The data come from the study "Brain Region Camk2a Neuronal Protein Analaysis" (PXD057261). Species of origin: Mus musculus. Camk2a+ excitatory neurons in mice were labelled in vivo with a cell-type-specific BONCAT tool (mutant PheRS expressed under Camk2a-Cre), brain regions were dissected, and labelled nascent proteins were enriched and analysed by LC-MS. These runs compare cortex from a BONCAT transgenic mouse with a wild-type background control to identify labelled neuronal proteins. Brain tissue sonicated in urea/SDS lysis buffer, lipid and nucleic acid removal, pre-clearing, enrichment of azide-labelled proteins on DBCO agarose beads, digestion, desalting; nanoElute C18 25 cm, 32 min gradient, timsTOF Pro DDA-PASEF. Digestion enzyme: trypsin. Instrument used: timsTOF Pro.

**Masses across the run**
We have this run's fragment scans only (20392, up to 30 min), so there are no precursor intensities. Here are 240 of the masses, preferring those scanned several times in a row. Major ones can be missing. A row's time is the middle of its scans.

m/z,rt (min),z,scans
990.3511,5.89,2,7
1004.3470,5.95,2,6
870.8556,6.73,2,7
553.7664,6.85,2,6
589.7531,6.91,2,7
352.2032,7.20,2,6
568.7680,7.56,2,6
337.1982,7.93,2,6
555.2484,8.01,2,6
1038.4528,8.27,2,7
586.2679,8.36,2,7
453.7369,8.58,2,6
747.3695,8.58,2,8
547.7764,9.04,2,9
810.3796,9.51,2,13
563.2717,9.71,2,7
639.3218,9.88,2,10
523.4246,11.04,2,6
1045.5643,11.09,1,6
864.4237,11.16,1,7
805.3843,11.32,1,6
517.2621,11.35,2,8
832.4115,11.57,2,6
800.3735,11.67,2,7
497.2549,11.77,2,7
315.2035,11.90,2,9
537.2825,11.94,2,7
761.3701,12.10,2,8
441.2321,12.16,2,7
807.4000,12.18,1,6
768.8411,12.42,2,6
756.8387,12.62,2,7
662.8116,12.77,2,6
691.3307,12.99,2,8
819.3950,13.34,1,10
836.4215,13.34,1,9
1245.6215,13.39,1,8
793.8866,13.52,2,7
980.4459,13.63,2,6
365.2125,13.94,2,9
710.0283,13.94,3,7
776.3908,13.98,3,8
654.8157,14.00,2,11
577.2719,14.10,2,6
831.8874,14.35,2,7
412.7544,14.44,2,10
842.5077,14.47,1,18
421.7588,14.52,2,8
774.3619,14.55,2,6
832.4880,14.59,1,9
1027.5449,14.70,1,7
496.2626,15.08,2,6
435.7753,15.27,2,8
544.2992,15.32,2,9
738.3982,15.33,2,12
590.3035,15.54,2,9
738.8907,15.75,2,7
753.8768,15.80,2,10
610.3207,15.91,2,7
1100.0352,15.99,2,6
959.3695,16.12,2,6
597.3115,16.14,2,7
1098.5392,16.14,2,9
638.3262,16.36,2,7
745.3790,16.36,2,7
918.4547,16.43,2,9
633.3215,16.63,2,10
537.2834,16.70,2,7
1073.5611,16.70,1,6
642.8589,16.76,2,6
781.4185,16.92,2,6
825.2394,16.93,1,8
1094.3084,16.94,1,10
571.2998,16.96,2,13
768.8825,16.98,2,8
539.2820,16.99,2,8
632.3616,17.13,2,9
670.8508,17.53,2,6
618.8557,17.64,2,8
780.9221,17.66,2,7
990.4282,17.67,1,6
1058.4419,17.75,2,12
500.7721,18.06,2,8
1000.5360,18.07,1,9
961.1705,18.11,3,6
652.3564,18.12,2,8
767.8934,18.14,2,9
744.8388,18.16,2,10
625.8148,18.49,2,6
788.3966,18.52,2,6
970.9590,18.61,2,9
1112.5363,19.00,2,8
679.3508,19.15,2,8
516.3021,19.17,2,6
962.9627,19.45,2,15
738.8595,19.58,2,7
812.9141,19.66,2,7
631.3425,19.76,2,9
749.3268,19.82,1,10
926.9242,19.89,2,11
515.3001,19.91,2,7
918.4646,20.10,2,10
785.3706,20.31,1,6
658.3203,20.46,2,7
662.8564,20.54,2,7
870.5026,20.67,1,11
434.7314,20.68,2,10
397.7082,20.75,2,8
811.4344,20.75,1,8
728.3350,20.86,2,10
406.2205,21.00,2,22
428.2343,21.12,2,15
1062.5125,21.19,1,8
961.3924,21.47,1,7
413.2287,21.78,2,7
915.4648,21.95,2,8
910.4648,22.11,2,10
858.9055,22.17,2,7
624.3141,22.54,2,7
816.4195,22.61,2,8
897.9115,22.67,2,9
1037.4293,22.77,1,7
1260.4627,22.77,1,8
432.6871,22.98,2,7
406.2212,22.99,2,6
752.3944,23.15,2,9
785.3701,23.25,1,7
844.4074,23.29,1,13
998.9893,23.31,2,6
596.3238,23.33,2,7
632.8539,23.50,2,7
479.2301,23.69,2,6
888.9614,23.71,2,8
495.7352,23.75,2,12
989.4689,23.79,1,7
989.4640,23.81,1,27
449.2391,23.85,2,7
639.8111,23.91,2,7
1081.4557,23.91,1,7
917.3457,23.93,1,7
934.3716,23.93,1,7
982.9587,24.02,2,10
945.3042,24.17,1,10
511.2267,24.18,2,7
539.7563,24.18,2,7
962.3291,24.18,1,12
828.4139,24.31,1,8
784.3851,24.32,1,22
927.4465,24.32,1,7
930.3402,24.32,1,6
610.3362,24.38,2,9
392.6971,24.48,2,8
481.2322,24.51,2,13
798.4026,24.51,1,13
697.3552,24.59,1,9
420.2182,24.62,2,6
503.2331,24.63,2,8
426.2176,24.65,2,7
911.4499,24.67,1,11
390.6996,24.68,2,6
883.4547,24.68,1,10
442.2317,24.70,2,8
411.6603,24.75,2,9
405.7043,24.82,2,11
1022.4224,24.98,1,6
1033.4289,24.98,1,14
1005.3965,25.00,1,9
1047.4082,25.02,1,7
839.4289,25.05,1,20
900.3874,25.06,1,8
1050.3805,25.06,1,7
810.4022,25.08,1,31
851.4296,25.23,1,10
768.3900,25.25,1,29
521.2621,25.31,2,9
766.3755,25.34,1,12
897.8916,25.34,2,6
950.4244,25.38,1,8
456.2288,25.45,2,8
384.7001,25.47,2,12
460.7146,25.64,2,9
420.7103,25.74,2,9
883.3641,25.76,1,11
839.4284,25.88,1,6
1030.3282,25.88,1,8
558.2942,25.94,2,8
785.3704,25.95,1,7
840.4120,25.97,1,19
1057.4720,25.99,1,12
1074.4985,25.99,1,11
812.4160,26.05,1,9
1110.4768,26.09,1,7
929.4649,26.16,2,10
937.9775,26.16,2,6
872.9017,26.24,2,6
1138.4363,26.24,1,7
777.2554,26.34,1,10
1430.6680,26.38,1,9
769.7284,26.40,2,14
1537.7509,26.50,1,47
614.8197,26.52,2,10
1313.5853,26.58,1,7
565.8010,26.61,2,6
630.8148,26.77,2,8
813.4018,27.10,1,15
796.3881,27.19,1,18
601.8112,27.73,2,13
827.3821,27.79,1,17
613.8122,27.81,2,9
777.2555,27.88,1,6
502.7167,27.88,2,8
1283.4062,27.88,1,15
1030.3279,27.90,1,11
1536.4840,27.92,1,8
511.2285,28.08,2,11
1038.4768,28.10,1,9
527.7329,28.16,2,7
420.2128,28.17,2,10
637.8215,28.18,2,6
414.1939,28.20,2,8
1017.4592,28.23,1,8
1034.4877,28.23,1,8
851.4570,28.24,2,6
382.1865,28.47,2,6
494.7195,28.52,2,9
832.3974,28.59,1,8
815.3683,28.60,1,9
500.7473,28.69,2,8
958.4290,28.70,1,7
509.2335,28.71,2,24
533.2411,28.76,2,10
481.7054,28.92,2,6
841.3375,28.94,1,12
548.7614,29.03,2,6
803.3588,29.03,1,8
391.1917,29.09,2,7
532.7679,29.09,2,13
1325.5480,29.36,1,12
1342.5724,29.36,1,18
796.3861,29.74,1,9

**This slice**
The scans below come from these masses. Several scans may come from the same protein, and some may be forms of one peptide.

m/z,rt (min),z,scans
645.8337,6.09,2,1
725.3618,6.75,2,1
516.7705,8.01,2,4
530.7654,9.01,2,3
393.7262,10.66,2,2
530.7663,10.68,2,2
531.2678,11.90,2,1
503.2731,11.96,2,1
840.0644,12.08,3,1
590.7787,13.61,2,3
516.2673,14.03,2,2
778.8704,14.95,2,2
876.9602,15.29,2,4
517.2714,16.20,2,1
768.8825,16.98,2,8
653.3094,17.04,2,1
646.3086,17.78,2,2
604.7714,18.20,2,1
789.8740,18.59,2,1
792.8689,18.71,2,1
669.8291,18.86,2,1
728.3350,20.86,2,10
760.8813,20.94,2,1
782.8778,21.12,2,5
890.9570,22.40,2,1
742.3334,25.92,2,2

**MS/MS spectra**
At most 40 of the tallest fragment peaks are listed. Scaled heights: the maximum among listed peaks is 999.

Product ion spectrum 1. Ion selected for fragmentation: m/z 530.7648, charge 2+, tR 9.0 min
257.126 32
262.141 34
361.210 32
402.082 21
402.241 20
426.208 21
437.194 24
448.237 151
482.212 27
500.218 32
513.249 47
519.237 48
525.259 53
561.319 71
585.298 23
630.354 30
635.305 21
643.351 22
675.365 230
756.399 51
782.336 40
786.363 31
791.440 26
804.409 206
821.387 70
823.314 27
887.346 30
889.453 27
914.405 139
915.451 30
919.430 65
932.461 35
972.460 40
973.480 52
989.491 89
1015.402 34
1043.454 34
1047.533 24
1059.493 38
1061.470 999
Peptide: AGQENISVS(fo)K
Chance of being right: 90%
Source protein: Sodium/potassium-transporting ATPase subunit alpha-2 (Atp1a2, Q6PIE5)
Annotated peaks:
  675.37 y6
  804.41 y7
  448.24 y4
  914.41 b9
  989.49 y9
  561.32 y5
  972.46 y9-17
  932.46 y8
  262.14 y2
  361.21 y3
  257.13 b3
  500.22 b5
  915.45 y8-17

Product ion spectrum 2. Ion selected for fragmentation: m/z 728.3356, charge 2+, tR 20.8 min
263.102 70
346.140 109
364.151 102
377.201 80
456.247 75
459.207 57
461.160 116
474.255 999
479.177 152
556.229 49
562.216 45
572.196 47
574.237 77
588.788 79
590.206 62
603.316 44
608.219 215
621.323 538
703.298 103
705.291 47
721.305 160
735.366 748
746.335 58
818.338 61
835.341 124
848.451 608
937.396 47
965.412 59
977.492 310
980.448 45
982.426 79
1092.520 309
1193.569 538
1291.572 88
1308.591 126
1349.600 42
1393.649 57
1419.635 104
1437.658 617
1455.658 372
Peptide: FDTDELNFPTEK
Chance of being right: 99%
Source protein: Sodium/potassium-transporting ATPase subunit alpha-2 (Atp1a2, Q6PIE5)
Annotated peaks:
  474.26 y4
  735.37 y6
  848.45 y7
  1193.57 y10
  621.32 y5
  1455.66 parent
  977.49 y8
  1092.52 y9
  608.22 b5
  721.31 b6
  479.18 b4
  1308.59 y11
  835.34 b7
  346.14 b3-18
  703.30 b6-18
  364.15 b3
  377.20 y3
  456.25 y4-18
  263.10 b2
  590.21 b5-18
  459.21 internal TDEL
  603.32 y5-18

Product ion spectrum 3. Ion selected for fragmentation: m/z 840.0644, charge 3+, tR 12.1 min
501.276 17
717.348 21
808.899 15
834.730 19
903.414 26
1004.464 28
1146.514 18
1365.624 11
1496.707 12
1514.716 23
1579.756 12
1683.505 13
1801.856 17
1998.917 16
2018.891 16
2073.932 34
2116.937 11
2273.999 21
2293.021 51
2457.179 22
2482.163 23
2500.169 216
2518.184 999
Peptide: IISSH(ox)GC(cam)KVDNSSLTGESEPQTR
Chance of being right: 35%
Source protein: Sodium/potassium-transporting ATPase subunit alpha-2 (Atp1a2, Q6PIE5), if the peptide is right
Annotated peaks:
  2518.18 parent
  1004.46 y9
  903.41 y8
  1514.72 b14
  2274.00 y21-18
  717.35 y6
  1146.51 y21^2
  501.28 y4
  1801.86 b17
  1496.71 b14-18

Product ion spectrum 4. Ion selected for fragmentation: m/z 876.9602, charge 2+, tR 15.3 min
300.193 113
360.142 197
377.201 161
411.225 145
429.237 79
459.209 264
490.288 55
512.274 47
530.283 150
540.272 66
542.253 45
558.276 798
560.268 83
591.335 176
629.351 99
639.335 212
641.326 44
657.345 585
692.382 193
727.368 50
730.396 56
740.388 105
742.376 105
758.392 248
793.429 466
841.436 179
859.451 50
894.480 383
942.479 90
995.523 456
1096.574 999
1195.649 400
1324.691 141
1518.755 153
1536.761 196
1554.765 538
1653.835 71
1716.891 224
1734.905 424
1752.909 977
Peptide: VVTEEVTTTTTTITEK
Chance of being right: 99%
Source protein: Ankyrin-2 (Ank2, Q8C8R3)
Annotated peaks:
  1096.57 y10
  1752.91 parent
  558.28 b5
  657.35 b6
  1554.77 y14
  793.43 y7
  995.52 y9
  1195.65 y11
  894.48 y8
  459.21 internal VTEE
  758.39 b7
  639.34 b6-18
  360.14 internal TEE
  1536.76 y14-18
  692.38 y6
  841.44 b8-18
  591.34 y5
  377.20 y3
  530.28 a5
  411.23 b4-18
  1324.69 y12
  300.19 b3
  740.39 b7-18
  629.35 a6
  942.48 b9-18
  429.24 b4
  1653.84 y15
  540.27 b5-18
  730.40 a7
  490.29 y4
  859.45 b8
  727.37 y13^2

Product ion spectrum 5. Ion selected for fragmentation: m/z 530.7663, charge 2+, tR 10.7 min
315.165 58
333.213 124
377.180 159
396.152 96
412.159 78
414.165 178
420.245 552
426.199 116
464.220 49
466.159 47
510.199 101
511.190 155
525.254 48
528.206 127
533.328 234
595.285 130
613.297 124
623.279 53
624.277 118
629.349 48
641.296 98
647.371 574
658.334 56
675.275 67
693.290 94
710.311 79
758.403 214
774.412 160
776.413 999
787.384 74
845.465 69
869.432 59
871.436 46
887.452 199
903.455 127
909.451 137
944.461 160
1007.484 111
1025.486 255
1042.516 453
Peptide: (fo)-AGQENISVSK
Chance of being right: 85%
Source protein: Sodium/potassium-transporting ATPase subunit alpha-2 (Atp1a2, Q6PIE5)
Annotated peaks:
  776.41 y7
  647.37 y6
  420.25 y4
  533.33 y5
  758.40 y7-18
  887.45 y8-17
  414.17 b4
  944.46 y9-17
  528.21 b5
  333.21 y3
  613.30 a6
  510.20 b5-18
  641.30 b6
  396.15 b4-18
  710.31 b7-18
  315.17 internal NIS
  623.28 b6-18

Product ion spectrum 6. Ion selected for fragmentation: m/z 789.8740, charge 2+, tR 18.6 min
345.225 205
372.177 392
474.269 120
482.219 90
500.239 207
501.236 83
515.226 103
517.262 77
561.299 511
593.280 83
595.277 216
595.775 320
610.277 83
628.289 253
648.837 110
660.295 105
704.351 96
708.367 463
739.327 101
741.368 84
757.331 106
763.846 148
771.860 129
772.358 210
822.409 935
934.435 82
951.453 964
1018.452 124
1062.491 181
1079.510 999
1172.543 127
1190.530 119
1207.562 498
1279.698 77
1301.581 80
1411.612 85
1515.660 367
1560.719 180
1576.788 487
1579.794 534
Peptide: (fo)-TLEQQENFSEVAR
Chance of being right: 85%
Source protein: Ankyrin-2 (Ank2, Q8C8R3)
Annotated peaks:
  1079.51 y9
  951.45 y8
  822.41 y7
  561.30 y5
  1207.56 y10
  708.37 y6
  372.18 b3
  595.78 y10-17^2
  628.29 b5
  595.28 y10-18^2
  500.24 b4
  345.23 y3
  1062.49 y9-17
  1018.45 b8
  474.27 y4
  1190.53 y10-17
  757.33 b6
  660.30 y11-17^2
  739.33 b6-18
  482.22 b4-18
  610.28 b5-18
  934.44 y8-17

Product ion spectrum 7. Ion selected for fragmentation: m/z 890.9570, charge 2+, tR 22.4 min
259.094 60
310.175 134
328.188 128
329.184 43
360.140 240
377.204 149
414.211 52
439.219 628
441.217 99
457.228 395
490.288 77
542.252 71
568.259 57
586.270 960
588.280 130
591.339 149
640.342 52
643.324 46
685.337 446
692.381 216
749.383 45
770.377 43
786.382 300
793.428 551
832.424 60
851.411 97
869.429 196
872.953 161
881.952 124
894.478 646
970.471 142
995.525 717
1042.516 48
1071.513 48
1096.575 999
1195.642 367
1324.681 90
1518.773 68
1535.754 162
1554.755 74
Compared with scan 4, the neutral mass is about 27.99 Da heavier. Shared peaks include that scan's y6, y7, y8, y9, y10, y11, y12 and y14. Moved by the same mass: scan 4's b3 to 328.19, b4 to 457.23, b5 to 586.27, b6 to 685.34, b7 to 786.38.
Peptide: (fo)-VVTEEVTTTTTTITEK
Chance of being right: 90%
Source protein: Ankyrin-2 (Ank2, Q8C8R3)
Annotated peaks:
  1096.58 y10
  586.27 b5
  995.53 y9
  894.48 y8
  439.22 b4-18
  793.43 y7
  685.34 b6
  457.23 b4
  1195.64 y11
  786.38 b7
  360.14 internal TEE
  692.38 y6
  869.43 b8-18
  377.20 y3
  591.34 y5
  970.47 b9-18
  310.18 b3-18
  328.19 b3
  881.95 parent-18^2
  1324.68 y12
  490.29 y4
  1554.76 y14
  259.09 internal EE
  568.26 b5-18
  1071.51 b10-18

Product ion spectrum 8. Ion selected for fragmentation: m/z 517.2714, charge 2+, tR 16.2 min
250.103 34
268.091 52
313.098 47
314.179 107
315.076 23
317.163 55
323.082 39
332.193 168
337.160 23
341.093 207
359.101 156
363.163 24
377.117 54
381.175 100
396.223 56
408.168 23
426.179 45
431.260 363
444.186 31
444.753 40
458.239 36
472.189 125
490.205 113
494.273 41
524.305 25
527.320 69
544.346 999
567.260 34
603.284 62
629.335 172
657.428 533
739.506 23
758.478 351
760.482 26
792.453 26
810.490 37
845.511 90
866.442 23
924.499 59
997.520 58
Peptide: (fo)-C(cam)STILVQGK
Chance of being right: 90%
Source protein: Sodium/potassium-transporting ATPase subunit alpha-2 (Atp1a2, Q6PIE5)
Annotated peaks:
  544.35 y5
  657.43 y6
  431.26 y4
  758.48 y7
  332.19 y3
  359.10 b3-18
  472.19 b4-18
  490.21 b4
  845.51 y8
  527.32 y5-17
  603.28 b5
  377.12 b3

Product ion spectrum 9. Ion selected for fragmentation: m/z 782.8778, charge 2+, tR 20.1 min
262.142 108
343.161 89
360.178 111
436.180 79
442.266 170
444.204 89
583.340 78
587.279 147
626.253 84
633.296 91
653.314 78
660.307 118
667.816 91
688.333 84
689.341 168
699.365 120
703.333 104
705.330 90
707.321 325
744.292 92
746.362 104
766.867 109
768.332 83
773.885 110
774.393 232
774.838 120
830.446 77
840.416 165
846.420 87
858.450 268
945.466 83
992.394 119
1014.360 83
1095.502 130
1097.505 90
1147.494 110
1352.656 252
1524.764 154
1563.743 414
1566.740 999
Peptide: ADIGIAM(ox)GISGSDVS(fo)K
Chance of being right: 20%
Alternatives: ADIGIAM(ox)GISGSDVSK(fo) (prob. 10%)
Localization is not certain.
Source protein: Sodium/potassium-transporting ATPase subunit alpha-2 (Atp1a2, Q6PIE5), if the peptide is right
Annotated peaks, assuming the first:
  707.32 y7
  858.45 b9
  840.42 b9-18
  1095.50 y11
  773.89 parent-18^2
  262.14 y2
  633.30 y13^2
  688.33 b7
  945.47 b10
  830.45 a9

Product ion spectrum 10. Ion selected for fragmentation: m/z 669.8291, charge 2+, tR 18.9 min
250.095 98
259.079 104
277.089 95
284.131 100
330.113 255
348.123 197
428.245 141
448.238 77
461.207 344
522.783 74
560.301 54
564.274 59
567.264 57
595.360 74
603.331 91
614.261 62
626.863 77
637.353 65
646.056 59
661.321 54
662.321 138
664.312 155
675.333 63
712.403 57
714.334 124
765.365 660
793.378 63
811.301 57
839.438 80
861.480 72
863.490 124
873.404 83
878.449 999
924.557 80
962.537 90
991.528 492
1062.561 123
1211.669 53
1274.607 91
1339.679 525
Peptide: (fo)-M(ox)TAILTTDVSDK
Chance of being right: 70%
Alternatives: M(ox)T(fo)AILTTDVSDK (prob. 20%)
Localization is not certain.
Source protein: Ankyrin-2 (Ank2, Q8C8R3)
Annotated peaks, assuming the first:
  878.45 y8
  765.37 y7
  991.53 y9
  461.21 b4
  330.11 b3-18
  348.12 b3
  664.31 y6
  1062.56 y10
  259.08 b2-18
  277.09 b2
  873.40 b8-18
  448.24 y4
  522.78 y10-18^2
  675.33 b6
  661.32 parent-17^2

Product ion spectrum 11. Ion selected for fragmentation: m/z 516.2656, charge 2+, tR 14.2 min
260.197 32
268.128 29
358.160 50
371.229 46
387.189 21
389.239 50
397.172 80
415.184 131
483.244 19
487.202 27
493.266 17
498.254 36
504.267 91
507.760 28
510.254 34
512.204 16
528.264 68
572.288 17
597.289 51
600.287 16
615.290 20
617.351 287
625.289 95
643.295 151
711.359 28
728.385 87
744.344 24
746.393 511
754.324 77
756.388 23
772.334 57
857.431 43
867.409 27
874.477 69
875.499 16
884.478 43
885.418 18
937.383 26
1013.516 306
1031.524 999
Peptide: (fo)-EKELDELK
Chance of being right: 85%
Source protein: Sodium/potassium-transporting ATPase subunit alpha-2 (Atp1a2, Q6PIE5)
Annotated peaks:
  1031.52 parent
  746.39 y6
  617.35 y5
  643.30 b5
  415.18 b3
  625.29 b5-18
  504.27 y4
  728.39 y6-18
  397.17 b3-18
  754.32 b6-18
  874.48 y7
  528.26 b4
  772.33 b6
  389.24 y3
  358.16 internal ELD
  371.23 y3-18
  857.43 a7
  510.25 b4-18
  260.20 y2
  268.13 b2-18
  507.76 parent-17^2
  487.20 internal ELDE
  867.41 b7-18
  744.34 a6
  387.19 a3
  885.42 b7

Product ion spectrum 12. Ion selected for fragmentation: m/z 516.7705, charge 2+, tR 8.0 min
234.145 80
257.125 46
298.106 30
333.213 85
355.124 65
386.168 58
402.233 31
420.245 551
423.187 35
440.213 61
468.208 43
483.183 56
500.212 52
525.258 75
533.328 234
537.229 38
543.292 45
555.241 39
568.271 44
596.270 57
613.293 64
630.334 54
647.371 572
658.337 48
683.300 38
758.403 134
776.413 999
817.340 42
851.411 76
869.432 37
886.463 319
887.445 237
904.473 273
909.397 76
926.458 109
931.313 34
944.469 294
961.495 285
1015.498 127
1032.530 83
Compared with scan 1, this peptide measures about 27.99 Da lighter. The peaks in common include that scan's b3 and b5. Moved by the same mass: that scan's y2 to 234.15, y3 to 333.21, y4 to 420.25, y5 to 533.33, y6 to 647.37.
Peptide: AGQENISVSK
Chance of being right: 99%
Source protein: Sodium/potassium-transporting ATPase subunit alpha-2 (Atp1a2, Q6PIE5)
Annotated peaks:
  776.41 y7
  647.37 y6
  420.25 y4
  886.46 y8-18
  944.47 y9-17
  961.50 y9
  904.47 y8
  887.45 y8-17
  533.33 y5
  758.40 y7-18
  333.21 y3
  1032.53 parent
  234.15 y2
  613.29 b6
  386.17 b4
  596.27 b6-17
  483.18 b5-17
  500.21 b5
  257.13 b3
  683.30 b7-17
  402.23 y4-18

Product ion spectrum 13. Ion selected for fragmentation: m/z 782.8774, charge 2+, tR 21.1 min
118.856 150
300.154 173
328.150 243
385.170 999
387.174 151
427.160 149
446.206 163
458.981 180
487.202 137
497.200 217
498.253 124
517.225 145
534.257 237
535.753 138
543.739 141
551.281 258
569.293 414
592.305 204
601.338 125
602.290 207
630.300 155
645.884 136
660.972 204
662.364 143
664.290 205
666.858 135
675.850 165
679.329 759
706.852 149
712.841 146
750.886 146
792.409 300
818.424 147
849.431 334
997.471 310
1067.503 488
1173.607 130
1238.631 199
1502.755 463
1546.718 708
Peptide: (fo)-ADIGIAM(ox)GISGSDVSK
Chance of being right: 90%
Source protein: Sodium/potassium-transporting ATPase subunit alpha-2 (Atp1a2, Q6PIE5)
Annotated peaks:
  385.17 b4
  679.33 y7
  1067.50 y11
  569.29 b6
  849.43 y9
  792.41 y8
  551.28 b6-18
  328.15 b3
  534.26 y11^2
  300.15 a3
  675.85 y14^2
  1173.61 y13-64
  498.25 b5

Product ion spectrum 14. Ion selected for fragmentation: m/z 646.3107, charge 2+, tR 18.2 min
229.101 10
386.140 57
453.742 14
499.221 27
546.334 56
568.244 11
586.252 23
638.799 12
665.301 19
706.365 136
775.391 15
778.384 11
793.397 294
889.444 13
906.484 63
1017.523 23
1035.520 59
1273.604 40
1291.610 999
Peptide: C(pyrocam)IELSC(cam)GSVRK
Chance of being right: 75%
Source protein: Sodium/potassium-transporting ATPase subunit alpha-2 (Atp1a2, Q6PIE5), if the peptide is right
Annotated peaks:
  1291.61 parent
  793.40 y7
  706.37 y6
  906.48 y8
  1035.52 y9
  386.14 b3
  546.33 y5
  499.22 b4
  586.25 b5
  775.39 y7-18
  453.74 y8^2
  568.24 b5-18
  229.10 a2

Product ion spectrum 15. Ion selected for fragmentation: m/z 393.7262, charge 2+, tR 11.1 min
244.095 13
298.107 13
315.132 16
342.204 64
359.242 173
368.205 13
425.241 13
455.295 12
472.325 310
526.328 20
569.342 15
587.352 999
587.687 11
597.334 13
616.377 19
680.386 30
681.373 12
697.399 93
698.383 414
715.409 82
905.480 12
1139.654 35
Peptide: AQDILAR
Chance of being right: 99%
Source protein: Sodium/potassium-transporting ATPase subunit alpha-2 (Atp1a2, Q6PIE5)
Annotated peaks:
  587.35 y5
  698.38 y6-17
  472.33 y4
  359.24 y3
  697.40 y6-18
  715.41 y6
  342.20 internal DIL
  315.13 b3
  569.34 y5-18
  298.11 b3-17
  244.10 internal QD
  455.30 y4-17

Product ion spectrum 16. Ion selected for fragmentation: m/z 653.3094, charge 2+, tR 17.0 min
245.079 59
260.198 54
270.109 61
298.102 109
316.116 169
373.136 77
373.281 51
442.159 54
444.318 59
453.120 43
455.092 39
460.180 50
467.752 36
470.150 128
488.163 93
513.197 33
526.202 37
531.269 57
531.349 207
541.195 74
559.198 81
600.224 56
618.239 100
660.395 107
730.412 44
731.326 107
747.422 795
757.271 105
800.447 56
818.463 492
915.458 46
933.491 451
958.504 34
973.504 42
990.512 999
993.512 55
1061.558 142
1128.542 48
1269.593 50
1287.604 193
Peptide: (fo)-DTAGDASESALLK
Chance of being right: 65%
Alternatives: DT(fo)AGDASESALLK (prob. 15%)
Localization is not certain.
Source protein: Sodium/potassium-transporting ATPase subunit alpha-2 (Atp1a2, Q6PIE5), if the peptide is right
Annotated peaks, assuming the first:
  990.51 y10
  747.42 y7
  818.46 y8
  933.49 y9
  531.35 y5
  316.12 b3
  1061.56 y11
  470.15 b5-18
  298.10 b3-18
  660.40 y6
  757.27 b8-18
  488.16 b5
  559.20 b6
  373.14 b4
  541.20 b6-18
  444.32 y4
  245.08 b2
  531.27 y11^2
  800.45 y8-18
  260.20 y2
  373.28 y3

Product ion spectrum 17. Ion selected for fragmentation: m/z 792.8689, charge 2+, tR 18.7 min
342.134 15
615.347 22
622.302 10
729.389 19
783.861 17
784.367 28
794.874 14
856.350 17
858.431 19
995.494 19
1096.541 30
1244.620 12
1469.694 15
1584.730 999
Peptide: (fo)-SPEFTHENPLETR
Chance of being right: 85%
Alternatives: S(fo)PEFTHENPLETR (prob. 5%)
Localization is not certain.
Source protein: Sodium/potassium-transporting ATPase subunit alpha-2 (Atp1a2, Q6PIE5)
Annotated peaks, assuming the first:
  1584.73 parent
  1096.54 y9
  784.37 parent-17^2
  615.35 y5
  858.43 y7
  729.39 y6
  995.49 y8
  856.35 b7
  783.86 parent-18^2
  1469.69 y12
  342.13 b3
  622.30 y10^2

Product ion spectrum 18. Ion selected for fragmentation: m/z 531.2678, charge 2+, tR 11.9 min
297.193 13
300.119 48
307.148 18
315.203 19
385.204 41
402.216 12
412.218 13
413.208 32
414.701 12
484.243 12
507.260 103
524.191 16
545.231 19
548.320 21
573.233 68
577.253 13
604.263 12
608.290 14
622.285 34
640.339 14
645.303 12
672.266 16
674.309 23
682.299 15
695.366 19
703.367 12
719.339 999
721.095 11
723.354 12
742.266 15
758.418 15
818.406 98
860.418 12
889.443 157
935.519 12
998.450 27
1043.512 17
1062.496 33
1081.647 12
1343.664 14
Peptide: ATAVPDSLC(cam)K
Chance of being right: 99%
Source protein: Ankyrin-2 (Ank2, Q8C8R3)
Annotated peaks:
  719.34 y6
  889.44 y8
  507.26 y4
  818.41 y7
  573.23 internal PDSLC(cam)
  300.12 internal PDS
  622.29 y5
  402.22 y3-18

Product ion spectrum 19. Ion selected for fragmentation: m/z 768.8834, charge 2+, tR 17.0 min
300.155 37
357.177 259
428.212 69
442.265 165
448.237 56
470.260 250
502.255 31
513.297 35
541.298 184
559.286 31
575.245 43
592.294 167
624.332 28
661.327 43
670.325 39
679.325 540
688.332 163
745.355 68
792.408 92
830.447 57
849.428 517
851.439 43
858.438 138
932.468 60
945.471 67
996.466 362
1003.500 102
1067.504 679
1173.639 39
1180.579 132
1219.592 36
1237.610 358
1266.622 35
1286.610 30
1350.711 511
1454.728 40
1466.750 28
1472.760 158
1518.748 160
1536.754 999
Relative to scan 13, this peptide measures about 27.99 Da lighter. Shared peaks include scan 13's y7, y8, y9 and y11. Moved by the same mass: that scan's b3 to 300.16, b4 to 357.18, b5 to 470.26, b6 to 541.30.
Peptide: ADIGIAM(ox)GISGSDVSK
Chance of being right: 99%
Source protein: Sodium/potassium-transporting ATPase subunit alpha-2 (Atp1a2, Q6PIE5)
Annotated peaks:
  1536.75 parent
  1067.50 y11
  679.33 y7
  849.43 y9
  996.47 y10
  1237.61 y13
  357.18 b4
  470.26 b5
  541.30 b6
  592.29 y6
  442.27 a5
  688.33 b7
  858.44 b9
  1180.58 y12
  1003.50 y11-64
  792.41 y8
  745.36 b8
  945.47 b10
  932.47 y10-64
  830.45 a9
  448.24 y4
  670.33 b7-18
  300.16 b3
  1219.59 y13-18
  624.33 b7-64

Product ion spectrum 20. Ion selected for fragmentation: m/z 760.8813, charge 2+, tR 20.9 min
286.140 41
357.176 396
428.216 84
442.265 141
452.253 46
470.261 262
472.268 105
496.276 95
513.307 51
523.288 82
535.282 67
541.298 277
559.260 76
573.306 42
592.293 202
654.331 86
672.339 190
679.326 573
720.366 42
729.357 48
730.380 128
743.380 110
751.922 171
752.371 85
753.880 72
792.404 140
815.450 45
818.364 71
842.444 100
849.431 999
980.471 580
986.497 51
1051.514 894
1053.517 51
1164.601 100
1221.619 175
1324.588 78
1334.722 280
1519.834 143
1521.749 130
Relative to scan 19, the neutral mass is about 16.00 Da lighter. Recurring here: scan 19's b4, b5, b6, y6, y7, y8 and y9. Moved by the same mass: that scan's b7 to 672.34, b8 to 729.36, b9 to 842.44, y10 to 980.47, y11 to 1051.51.
Peptide: ADIGIAMGISGSDVSK
Chance of being right: 99%
Source protein: Sodium/potassium-transporting ATPase subunit alpha-2 (Atp1a2, Q6PIE5)
Annotated peaks:
  849.43 y9
  1051.51 y11
  980.47 y10
  679.33 y7
  357.18 b4
  541.30 b6
  470.26 b5
  592.29 y6
  672.34 b7
  1221.62 y13
  442.27 a5
  792.40 y8
  1164.60 y12
  842.44 b9
  654.33 b7-18
  752.37 parent-17^2
  523.29 b6-18
  513.31 a6
  986.50 b11
  729.36 b8
  452.25 b5-18
  286.14 internal DIG

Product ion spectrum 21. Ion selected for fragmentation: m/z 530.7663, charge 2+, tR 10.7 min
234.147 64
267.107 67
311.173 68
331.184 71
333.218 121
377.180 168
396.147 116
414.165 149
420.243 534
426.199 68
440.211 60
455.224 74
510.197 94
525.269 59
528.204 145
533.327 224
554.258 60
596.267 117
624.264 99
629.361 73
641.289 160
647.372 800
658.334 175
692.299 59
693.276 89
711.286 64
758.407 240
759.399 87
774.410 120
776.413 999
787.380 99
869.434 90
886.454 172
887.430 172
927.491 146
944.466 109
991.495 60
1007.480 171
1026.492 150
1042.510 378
The same precursor as scan 5 and at about the same time. Shared peaks include scan 5's b4, b5, b6, y3, y4, y5, y6 and y7.
Peptide: (fo)-AGQENISVSK
Chance of being right: 90%
Source protein: Sodium/potassium-transporting ATPase subunit alpha-2 (Atp1a2, Q6PIE5)
Annotated peaks:
  776.41 y7
  647.37 y6
  420.24 y4
  758.41 y7-18
  533.33 y5
  886.45 y8-18
  887.43 y8-17
  641.29 b6
  414.17 b4
  528.20 b5
  333.22 y3
  396.15 b4-18
  944.47 y9-17
  624.26 b6-17
  510.20 b5-18
  759.40 y7-17
  629.36 y6-18
  267.11 b3-18
  234.15 y2
  711.29 b7-17

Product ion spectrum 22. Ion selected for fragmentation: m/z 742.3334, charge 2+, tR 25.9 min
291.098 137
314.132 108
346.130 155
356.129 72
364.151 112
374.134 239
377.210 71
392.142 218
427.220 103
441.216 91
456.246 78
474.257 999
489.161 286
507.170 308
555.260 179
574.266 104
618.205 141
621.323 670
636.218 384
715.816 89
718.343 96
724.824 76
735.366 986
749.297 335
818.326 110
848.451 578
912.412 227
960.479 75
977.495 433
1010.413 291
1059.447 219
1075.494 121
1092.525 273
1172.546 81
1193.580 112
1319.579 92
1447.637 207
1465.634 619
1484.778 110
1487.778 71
Against scan 2, the neutral mass is about 28.00 Da heavier. The peaks in common include that scan's y3, y4, y5, y6, y7, y8, y9 and y10. Moved by the same mass: scan 2's b2 to 291.10, b3 to 392.14, b4 to 507.17, b5 to 636.22, b6 to 749.30.
Peptide: (fo)-FDTDELNFPTEK
Chance of being right: 90%
Source protein: Sodium/potassium-transporting ATPase subunit alpha-2 (Atp1a2, Q6PIE5)
Annotated peaks:
  474.26 y4
  735.37 y6
  621.32 y5
  848.45 y7
  977.50 y8
  636.22 b5
  749.30 b6
  507.17 b4
  1010.41 b8
  489.16 b4-18
  1092.53 y9
  374.13 b3-18
  392.14 b3
  618.21 b5-18
  291.10 b2
  1075.49 y9-17
  1193.58 y10
  364.15 a3
  718.34 y6-17
  456.25 y4-18
  960.48 y8-17
  377.21 y3

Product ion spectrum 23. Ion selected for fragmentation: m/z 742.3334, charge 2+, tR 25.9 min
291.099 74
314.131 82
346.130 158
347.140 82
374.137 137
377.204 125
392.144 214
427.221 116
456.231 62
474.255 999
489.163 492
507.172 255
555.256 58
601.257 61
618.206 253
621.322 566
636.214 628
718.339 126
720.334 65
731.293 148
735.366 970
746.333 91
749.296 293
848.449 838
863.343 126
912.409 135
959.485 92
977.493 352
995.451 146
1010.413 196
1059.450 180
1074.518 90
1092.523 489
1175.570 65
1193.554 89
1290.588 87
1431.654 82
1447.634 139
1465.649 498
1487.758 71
Same precursor as scan 22 and at about the same time. Shared peaks include scan 22's y3, y4, y5, y6, y7, y8, y9 and y10.
Peptide: (fo)-FDTDELNFPTEK
Chance of being right: 90%
Source protein: Sodium/potassium-transporting ATPase subunit alpha-2 (Atp1a2, Q6PIE5)
Annotated peaks:
  474.26 y4
  735.37 y6
  848.45 y7
  636.21 b5
  621.32 y5
  489.16 b4-18
  1092.52 y9
  977.49 y8
  749.30 b6
  507.17 b4
  618.21 b5-18
  392.14 b3
  1010.41 b8
  731.29 b6-18
  374.14 b3-18
  863.34 b7
  718.34 y6-17
  377.20 y3
  959.49 y8-18
  1074.52 y9-18
  1193.55 y10
  1290.59 y11-18
  291.10 b2
  1175.57 y10-18

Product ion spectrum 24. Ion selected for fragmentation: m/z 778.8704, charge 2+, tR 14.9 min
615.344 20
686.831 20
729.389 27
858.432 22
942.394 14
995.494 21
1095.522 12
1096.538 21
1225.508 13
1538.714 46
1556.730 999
Against scan 17, the neutral mass is about 28.00 Da lighter. Recurring here: that scan's y5, y6, y7, y8 and y9.
Peptide: SPEFTHENPLETR
Chance of being right: 90%
Source protein: Sodium/potassium-transporting ATPase subunit alpha-2 (Atp1a2, Q6PIE5)
Annotated peaks:
  1556.73 parent
  729.39 y6
  858.43 y7
  995.49 y8
  1096.54 y9
  615.34 y5
  686.83 y11^2
  942.39 b8

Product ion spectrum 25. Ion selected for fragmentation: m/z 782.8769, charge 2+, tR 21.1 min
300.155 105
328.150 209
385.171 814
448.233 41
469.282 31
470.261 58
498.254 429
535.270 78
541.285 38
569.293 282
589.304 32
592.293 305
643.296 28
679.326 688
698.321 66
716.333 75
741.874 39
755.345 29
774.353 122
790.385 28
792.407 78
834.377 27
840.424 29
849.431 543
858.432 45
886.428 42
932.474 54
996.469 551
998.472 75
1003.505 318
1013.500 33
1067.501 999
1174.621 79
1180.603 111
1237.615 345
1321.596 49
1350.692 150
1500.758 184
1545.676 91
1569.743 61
Same precursor as scan 13 and at about the same time. Shared peaks include scan 13's b3, b4, b5, b6, y7, y8, y9 and y11.
Peptide: (fo)-ADIGIAM(ox)GISGSDVSK
Chance of being right: 90%
Source protein: Sodium/potassium-transporting ATPase subunit alpha-2 (Atp1a2, Q6PIE5)
Annotated peaks:
  1067.50 y11
  385.17 b4
  679.33 y7
  996.47 y10
  849.43 y9
  498.25 b5
  1237.62 y13
  1003.51 y11-64
  592.29 y6
  569.29 b6
  328.15 b3
  1350.69 y14
  774.35 parent-17^2
  1180.60 y12
  300.16 a3
  792.41 y8
  535.27 y5
  716.33 b7
  698.32 b7-18
  470.26 a5
  932.47 y10-64
  858.43 a9
  886.43 b9
  448.23 y4
  755.35 b8-18

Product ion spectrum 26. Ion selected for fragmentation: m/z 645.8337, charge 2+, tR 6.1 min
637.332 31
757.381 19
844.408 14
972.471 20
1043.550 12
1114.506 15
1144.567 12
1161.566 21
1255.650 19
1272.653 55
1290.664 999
Peptide: ETQRIESQTAK
Chance of being right: 90%
Source protein: Ankyrin-2 (Ank2, Q8C8R3)
Annotated peaks:
  1290.66 parent
  637.33 parent-17^2
  972.47 b8
  757.38 b6
  844.41 b7
  1043.55 y9-17
  1144.57 b10

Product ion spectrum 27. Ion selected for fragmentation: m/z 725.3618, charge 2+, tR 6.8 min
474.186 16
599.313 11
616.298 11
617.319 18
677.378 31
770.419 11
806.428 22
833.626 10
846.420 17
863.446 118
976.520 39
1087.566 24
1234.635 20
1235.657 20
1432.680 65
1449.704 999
Peptide: SEEQIGEAKETTK
Chance of being right: 90%
Source protein: Ankyrin-2 (Ank2, Q8C8R3)
Annotated peaks:
  1449.70 parent
  863.45 y8
  976.52 y9
  677.38 y6
  1087.57 y10-17
  806.43 y7
  617.32 y11^2
  846.42 y8-17
  474.19 b4

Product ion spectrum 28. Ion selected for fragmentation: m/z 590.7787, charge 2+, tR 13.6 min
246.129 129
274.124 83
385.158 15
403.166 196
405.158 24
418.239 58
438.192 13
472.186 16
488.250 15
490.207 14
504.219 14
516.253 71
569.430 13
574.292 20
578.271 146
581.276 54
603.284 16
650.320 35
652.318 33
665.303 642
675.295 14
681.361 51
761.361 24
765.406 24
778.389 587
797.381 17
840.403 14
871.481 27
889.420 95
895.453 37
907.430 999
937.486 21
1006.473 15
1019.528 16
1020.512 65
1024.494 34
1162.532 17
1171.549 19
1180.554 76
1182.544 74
Peptide: C(cam)IELSC(cam)GSVR
Chance of being right: 99%
Source protein: Sodium/potassium-transporting ATPase subunit alpha-2 (Atp1a2, Q6PIE5)
Annotated peaks:
  907.43 y8
  665.30 y6
  778.39 y7
  403.17 b3
  578.27 y5
  246.13 a2
  889.42 y8-18
  274.12 b2
  516.25 b4
  1020.51 y9
  418.24 y4
  761.36 y7-17
  603.28 b5
  385.16 b3-18

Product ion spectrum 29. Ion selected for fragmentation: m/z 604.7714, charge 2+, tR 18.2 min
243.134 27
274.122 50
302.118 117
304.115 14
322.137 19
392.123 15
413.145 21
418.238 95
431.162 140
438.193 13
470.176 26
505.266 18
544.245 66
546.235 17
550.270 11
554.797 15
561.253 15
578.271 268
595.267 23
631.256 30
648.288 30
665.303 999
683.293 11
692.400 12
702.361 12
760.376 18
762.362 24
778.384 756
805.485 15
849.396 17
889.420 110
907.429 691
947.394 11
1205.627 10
Against scan 28, this peptide measures about 27.99 Da heavier. Shared peaks include that scan's y4, y5, y6, y7 and y8. Shifted by that mass: that scan's b2 to 302.12, b3 to 431.16, b4 to 544.25.
Peptide: (fo)-C(cam)IELSC(cam)GSVR
Chance of being right: 85%
Source protein: Sodium/potassium-transporting ATPase subunit alpha-2 (Atp1a2, Q6PIE5)
Annotated peaks:
  665.30 y6
  778.38 y7
  907.43 y8
  578.27 y5
  431.16 b3
  302.12 b2
  889.42 y8-18
  418.24 y4
  544.25 b4
  274.12 a2
  648.29 y6-17
  243.13 internal IE
  413.15 b3-18
  760.38 y7-18
  561.25 y5-17
  392.12 internal SC(cam)GS

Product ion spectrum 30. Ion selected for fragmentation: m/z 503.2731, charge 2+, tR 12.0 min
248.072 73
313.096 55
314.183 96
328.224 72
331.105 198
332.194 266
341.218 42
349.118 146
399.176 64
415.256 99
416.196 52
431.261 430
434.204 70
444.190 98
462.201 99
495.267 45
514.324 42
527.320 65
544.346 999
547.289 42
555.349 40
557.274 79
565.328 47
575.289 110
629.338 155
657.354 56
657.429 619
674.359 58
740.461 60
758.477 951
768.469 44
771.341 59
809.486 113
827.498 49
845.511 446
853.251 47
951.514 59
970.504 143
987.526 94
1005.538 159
Against scan 8, the neutral mass is about 28.00 Da lighter. The peaks in common include that scan's y3, y4, y5, y6, y7 and y8. Shifted by that mass: scan 8's b3 to 349.12, b4 to 462.20, b5 to 575.29.
Peptide: C(cam)STILVQGK
Chance of being right: 99%
Source protein: Sodium/potassium-transporting ATPase subunit alpha-2 (Atp1a2, Q6PIE5)
Annotated peaks:
  544.35 y5
  758.48 y7
  657.43 y6
  845.51 y8
  431.26 y4
  332.19 y3
  331.11 b3-18
  1005.54 parent
  349.12 b3
  575.29 b5
  415.26 internal STIL
  462.20 b4
  444.19 b4-18
  314.18 y3-18
  557.27 b5-18
  248.07 b2
  328.22 internal TIL
  434.20 a4
  527.32 y5-17
  740.46 y7-18
  674.36 b6
  827.50 y8-18
  341.22 internal LVQ
  547.29 a5

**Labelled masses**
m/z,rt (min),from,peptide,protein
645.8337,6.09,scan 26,ETQRIESQTAK,Ank2
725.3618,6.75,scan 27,SEEQIGEAKETTK,Ank2
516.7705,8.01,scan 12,AGQENISVSK,Atp1a2
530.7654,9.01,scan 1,AGQENISVS(fo)K,Atp1a2
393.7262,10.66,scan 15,AQDILAR,Atp1a2
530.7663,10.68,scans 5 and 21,(fo)-AGQENISVSK,Atp1a2
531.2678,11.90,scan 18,ATAVPDSLC(cam)K,Ank2
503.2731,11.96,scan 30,C(cam)STILVQGK,Atp1a2
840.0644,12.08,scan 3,IISSH(ox)GC(cam)KVDNSSLTGESEPQTR (only a guess),"Atp1a2, if the peptide is right"
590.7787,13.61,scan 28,C(cam)IELSC(cam)GSVR,Atp1a2
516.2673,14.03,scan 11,(fo)-EKELDELK,Atp1a2
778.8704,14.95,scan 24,SPEFTHENPLETR,Atp1a2
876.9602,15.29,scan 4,VVTEEVTTTTTTITEK,Ank2
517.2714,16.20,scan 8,(fo)-C(cam)STILVQGK,Atp1a2
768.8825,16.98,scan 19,ADIGIAM(ox)GISGSDVSK,Atp1a2
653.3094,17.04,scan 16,(fo)-DTAGDASESALLK (uncertain),"Atp1a2, if the peptide is right"
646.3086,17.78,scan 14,C(pyrocam)IELSC(cam)GSVRK (uncertain),"Atp1a2, if the peptide is right"
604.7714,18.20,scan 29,(fo)-C(cam)IELSC(cam)GSVR,Atp1a2
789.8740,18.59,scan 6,(fo)-TLEQQENFSEVAR,Ank2
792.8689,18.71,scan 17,(fo)-SPEFTHENPLETR (site uncertain),Atp1a2
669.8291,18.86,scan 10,(fo)-M(ox)TAILTTDVSDK (site uncertain),Ank2
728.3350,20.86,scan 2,FDTDELNFPTEK,Atp1a2
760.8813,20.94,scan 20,ADIGIAMGISGSDVSK,Atp1a2
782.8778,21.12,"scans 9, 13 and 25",(fo)-ADIGIAM(ox)GISGSDVSK,Atp1a2
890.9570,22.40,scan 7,(fo)-VVTEEVTTTTTTITEK,Ank2
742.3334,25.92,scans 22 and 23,(fo)-FDTDELNFPTEK,Atp1a2

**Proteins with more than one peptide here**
- Scans 1, 2, 5, 8, 11, 12, 13, 15, 17, 19, 20, 21, 22, 23, 24, 25, 28, 29 and 30: 8 peptides of Sodium/potassium-transporting ATPase subunit alpha-2 (Atp1a2, Q6PIE5). These scans cover residues 27-34, 66-72, 226-238, 433-442, 457-466, 515-523, 568-579 and 725-740 of its 1020 residues. Scans 3, 9, 14 and 16 may belong here too.
- Scans 4, 6, 7, 10, 18, 26 and 27: 6 peptides of Ankyrin-2 (Ank2, Q8C8R3). These scans cover residues 815-830, 1324-1336, 1484-1495, 2006-2016, 2217-2229 and 3729-3738 of its 3898 residues.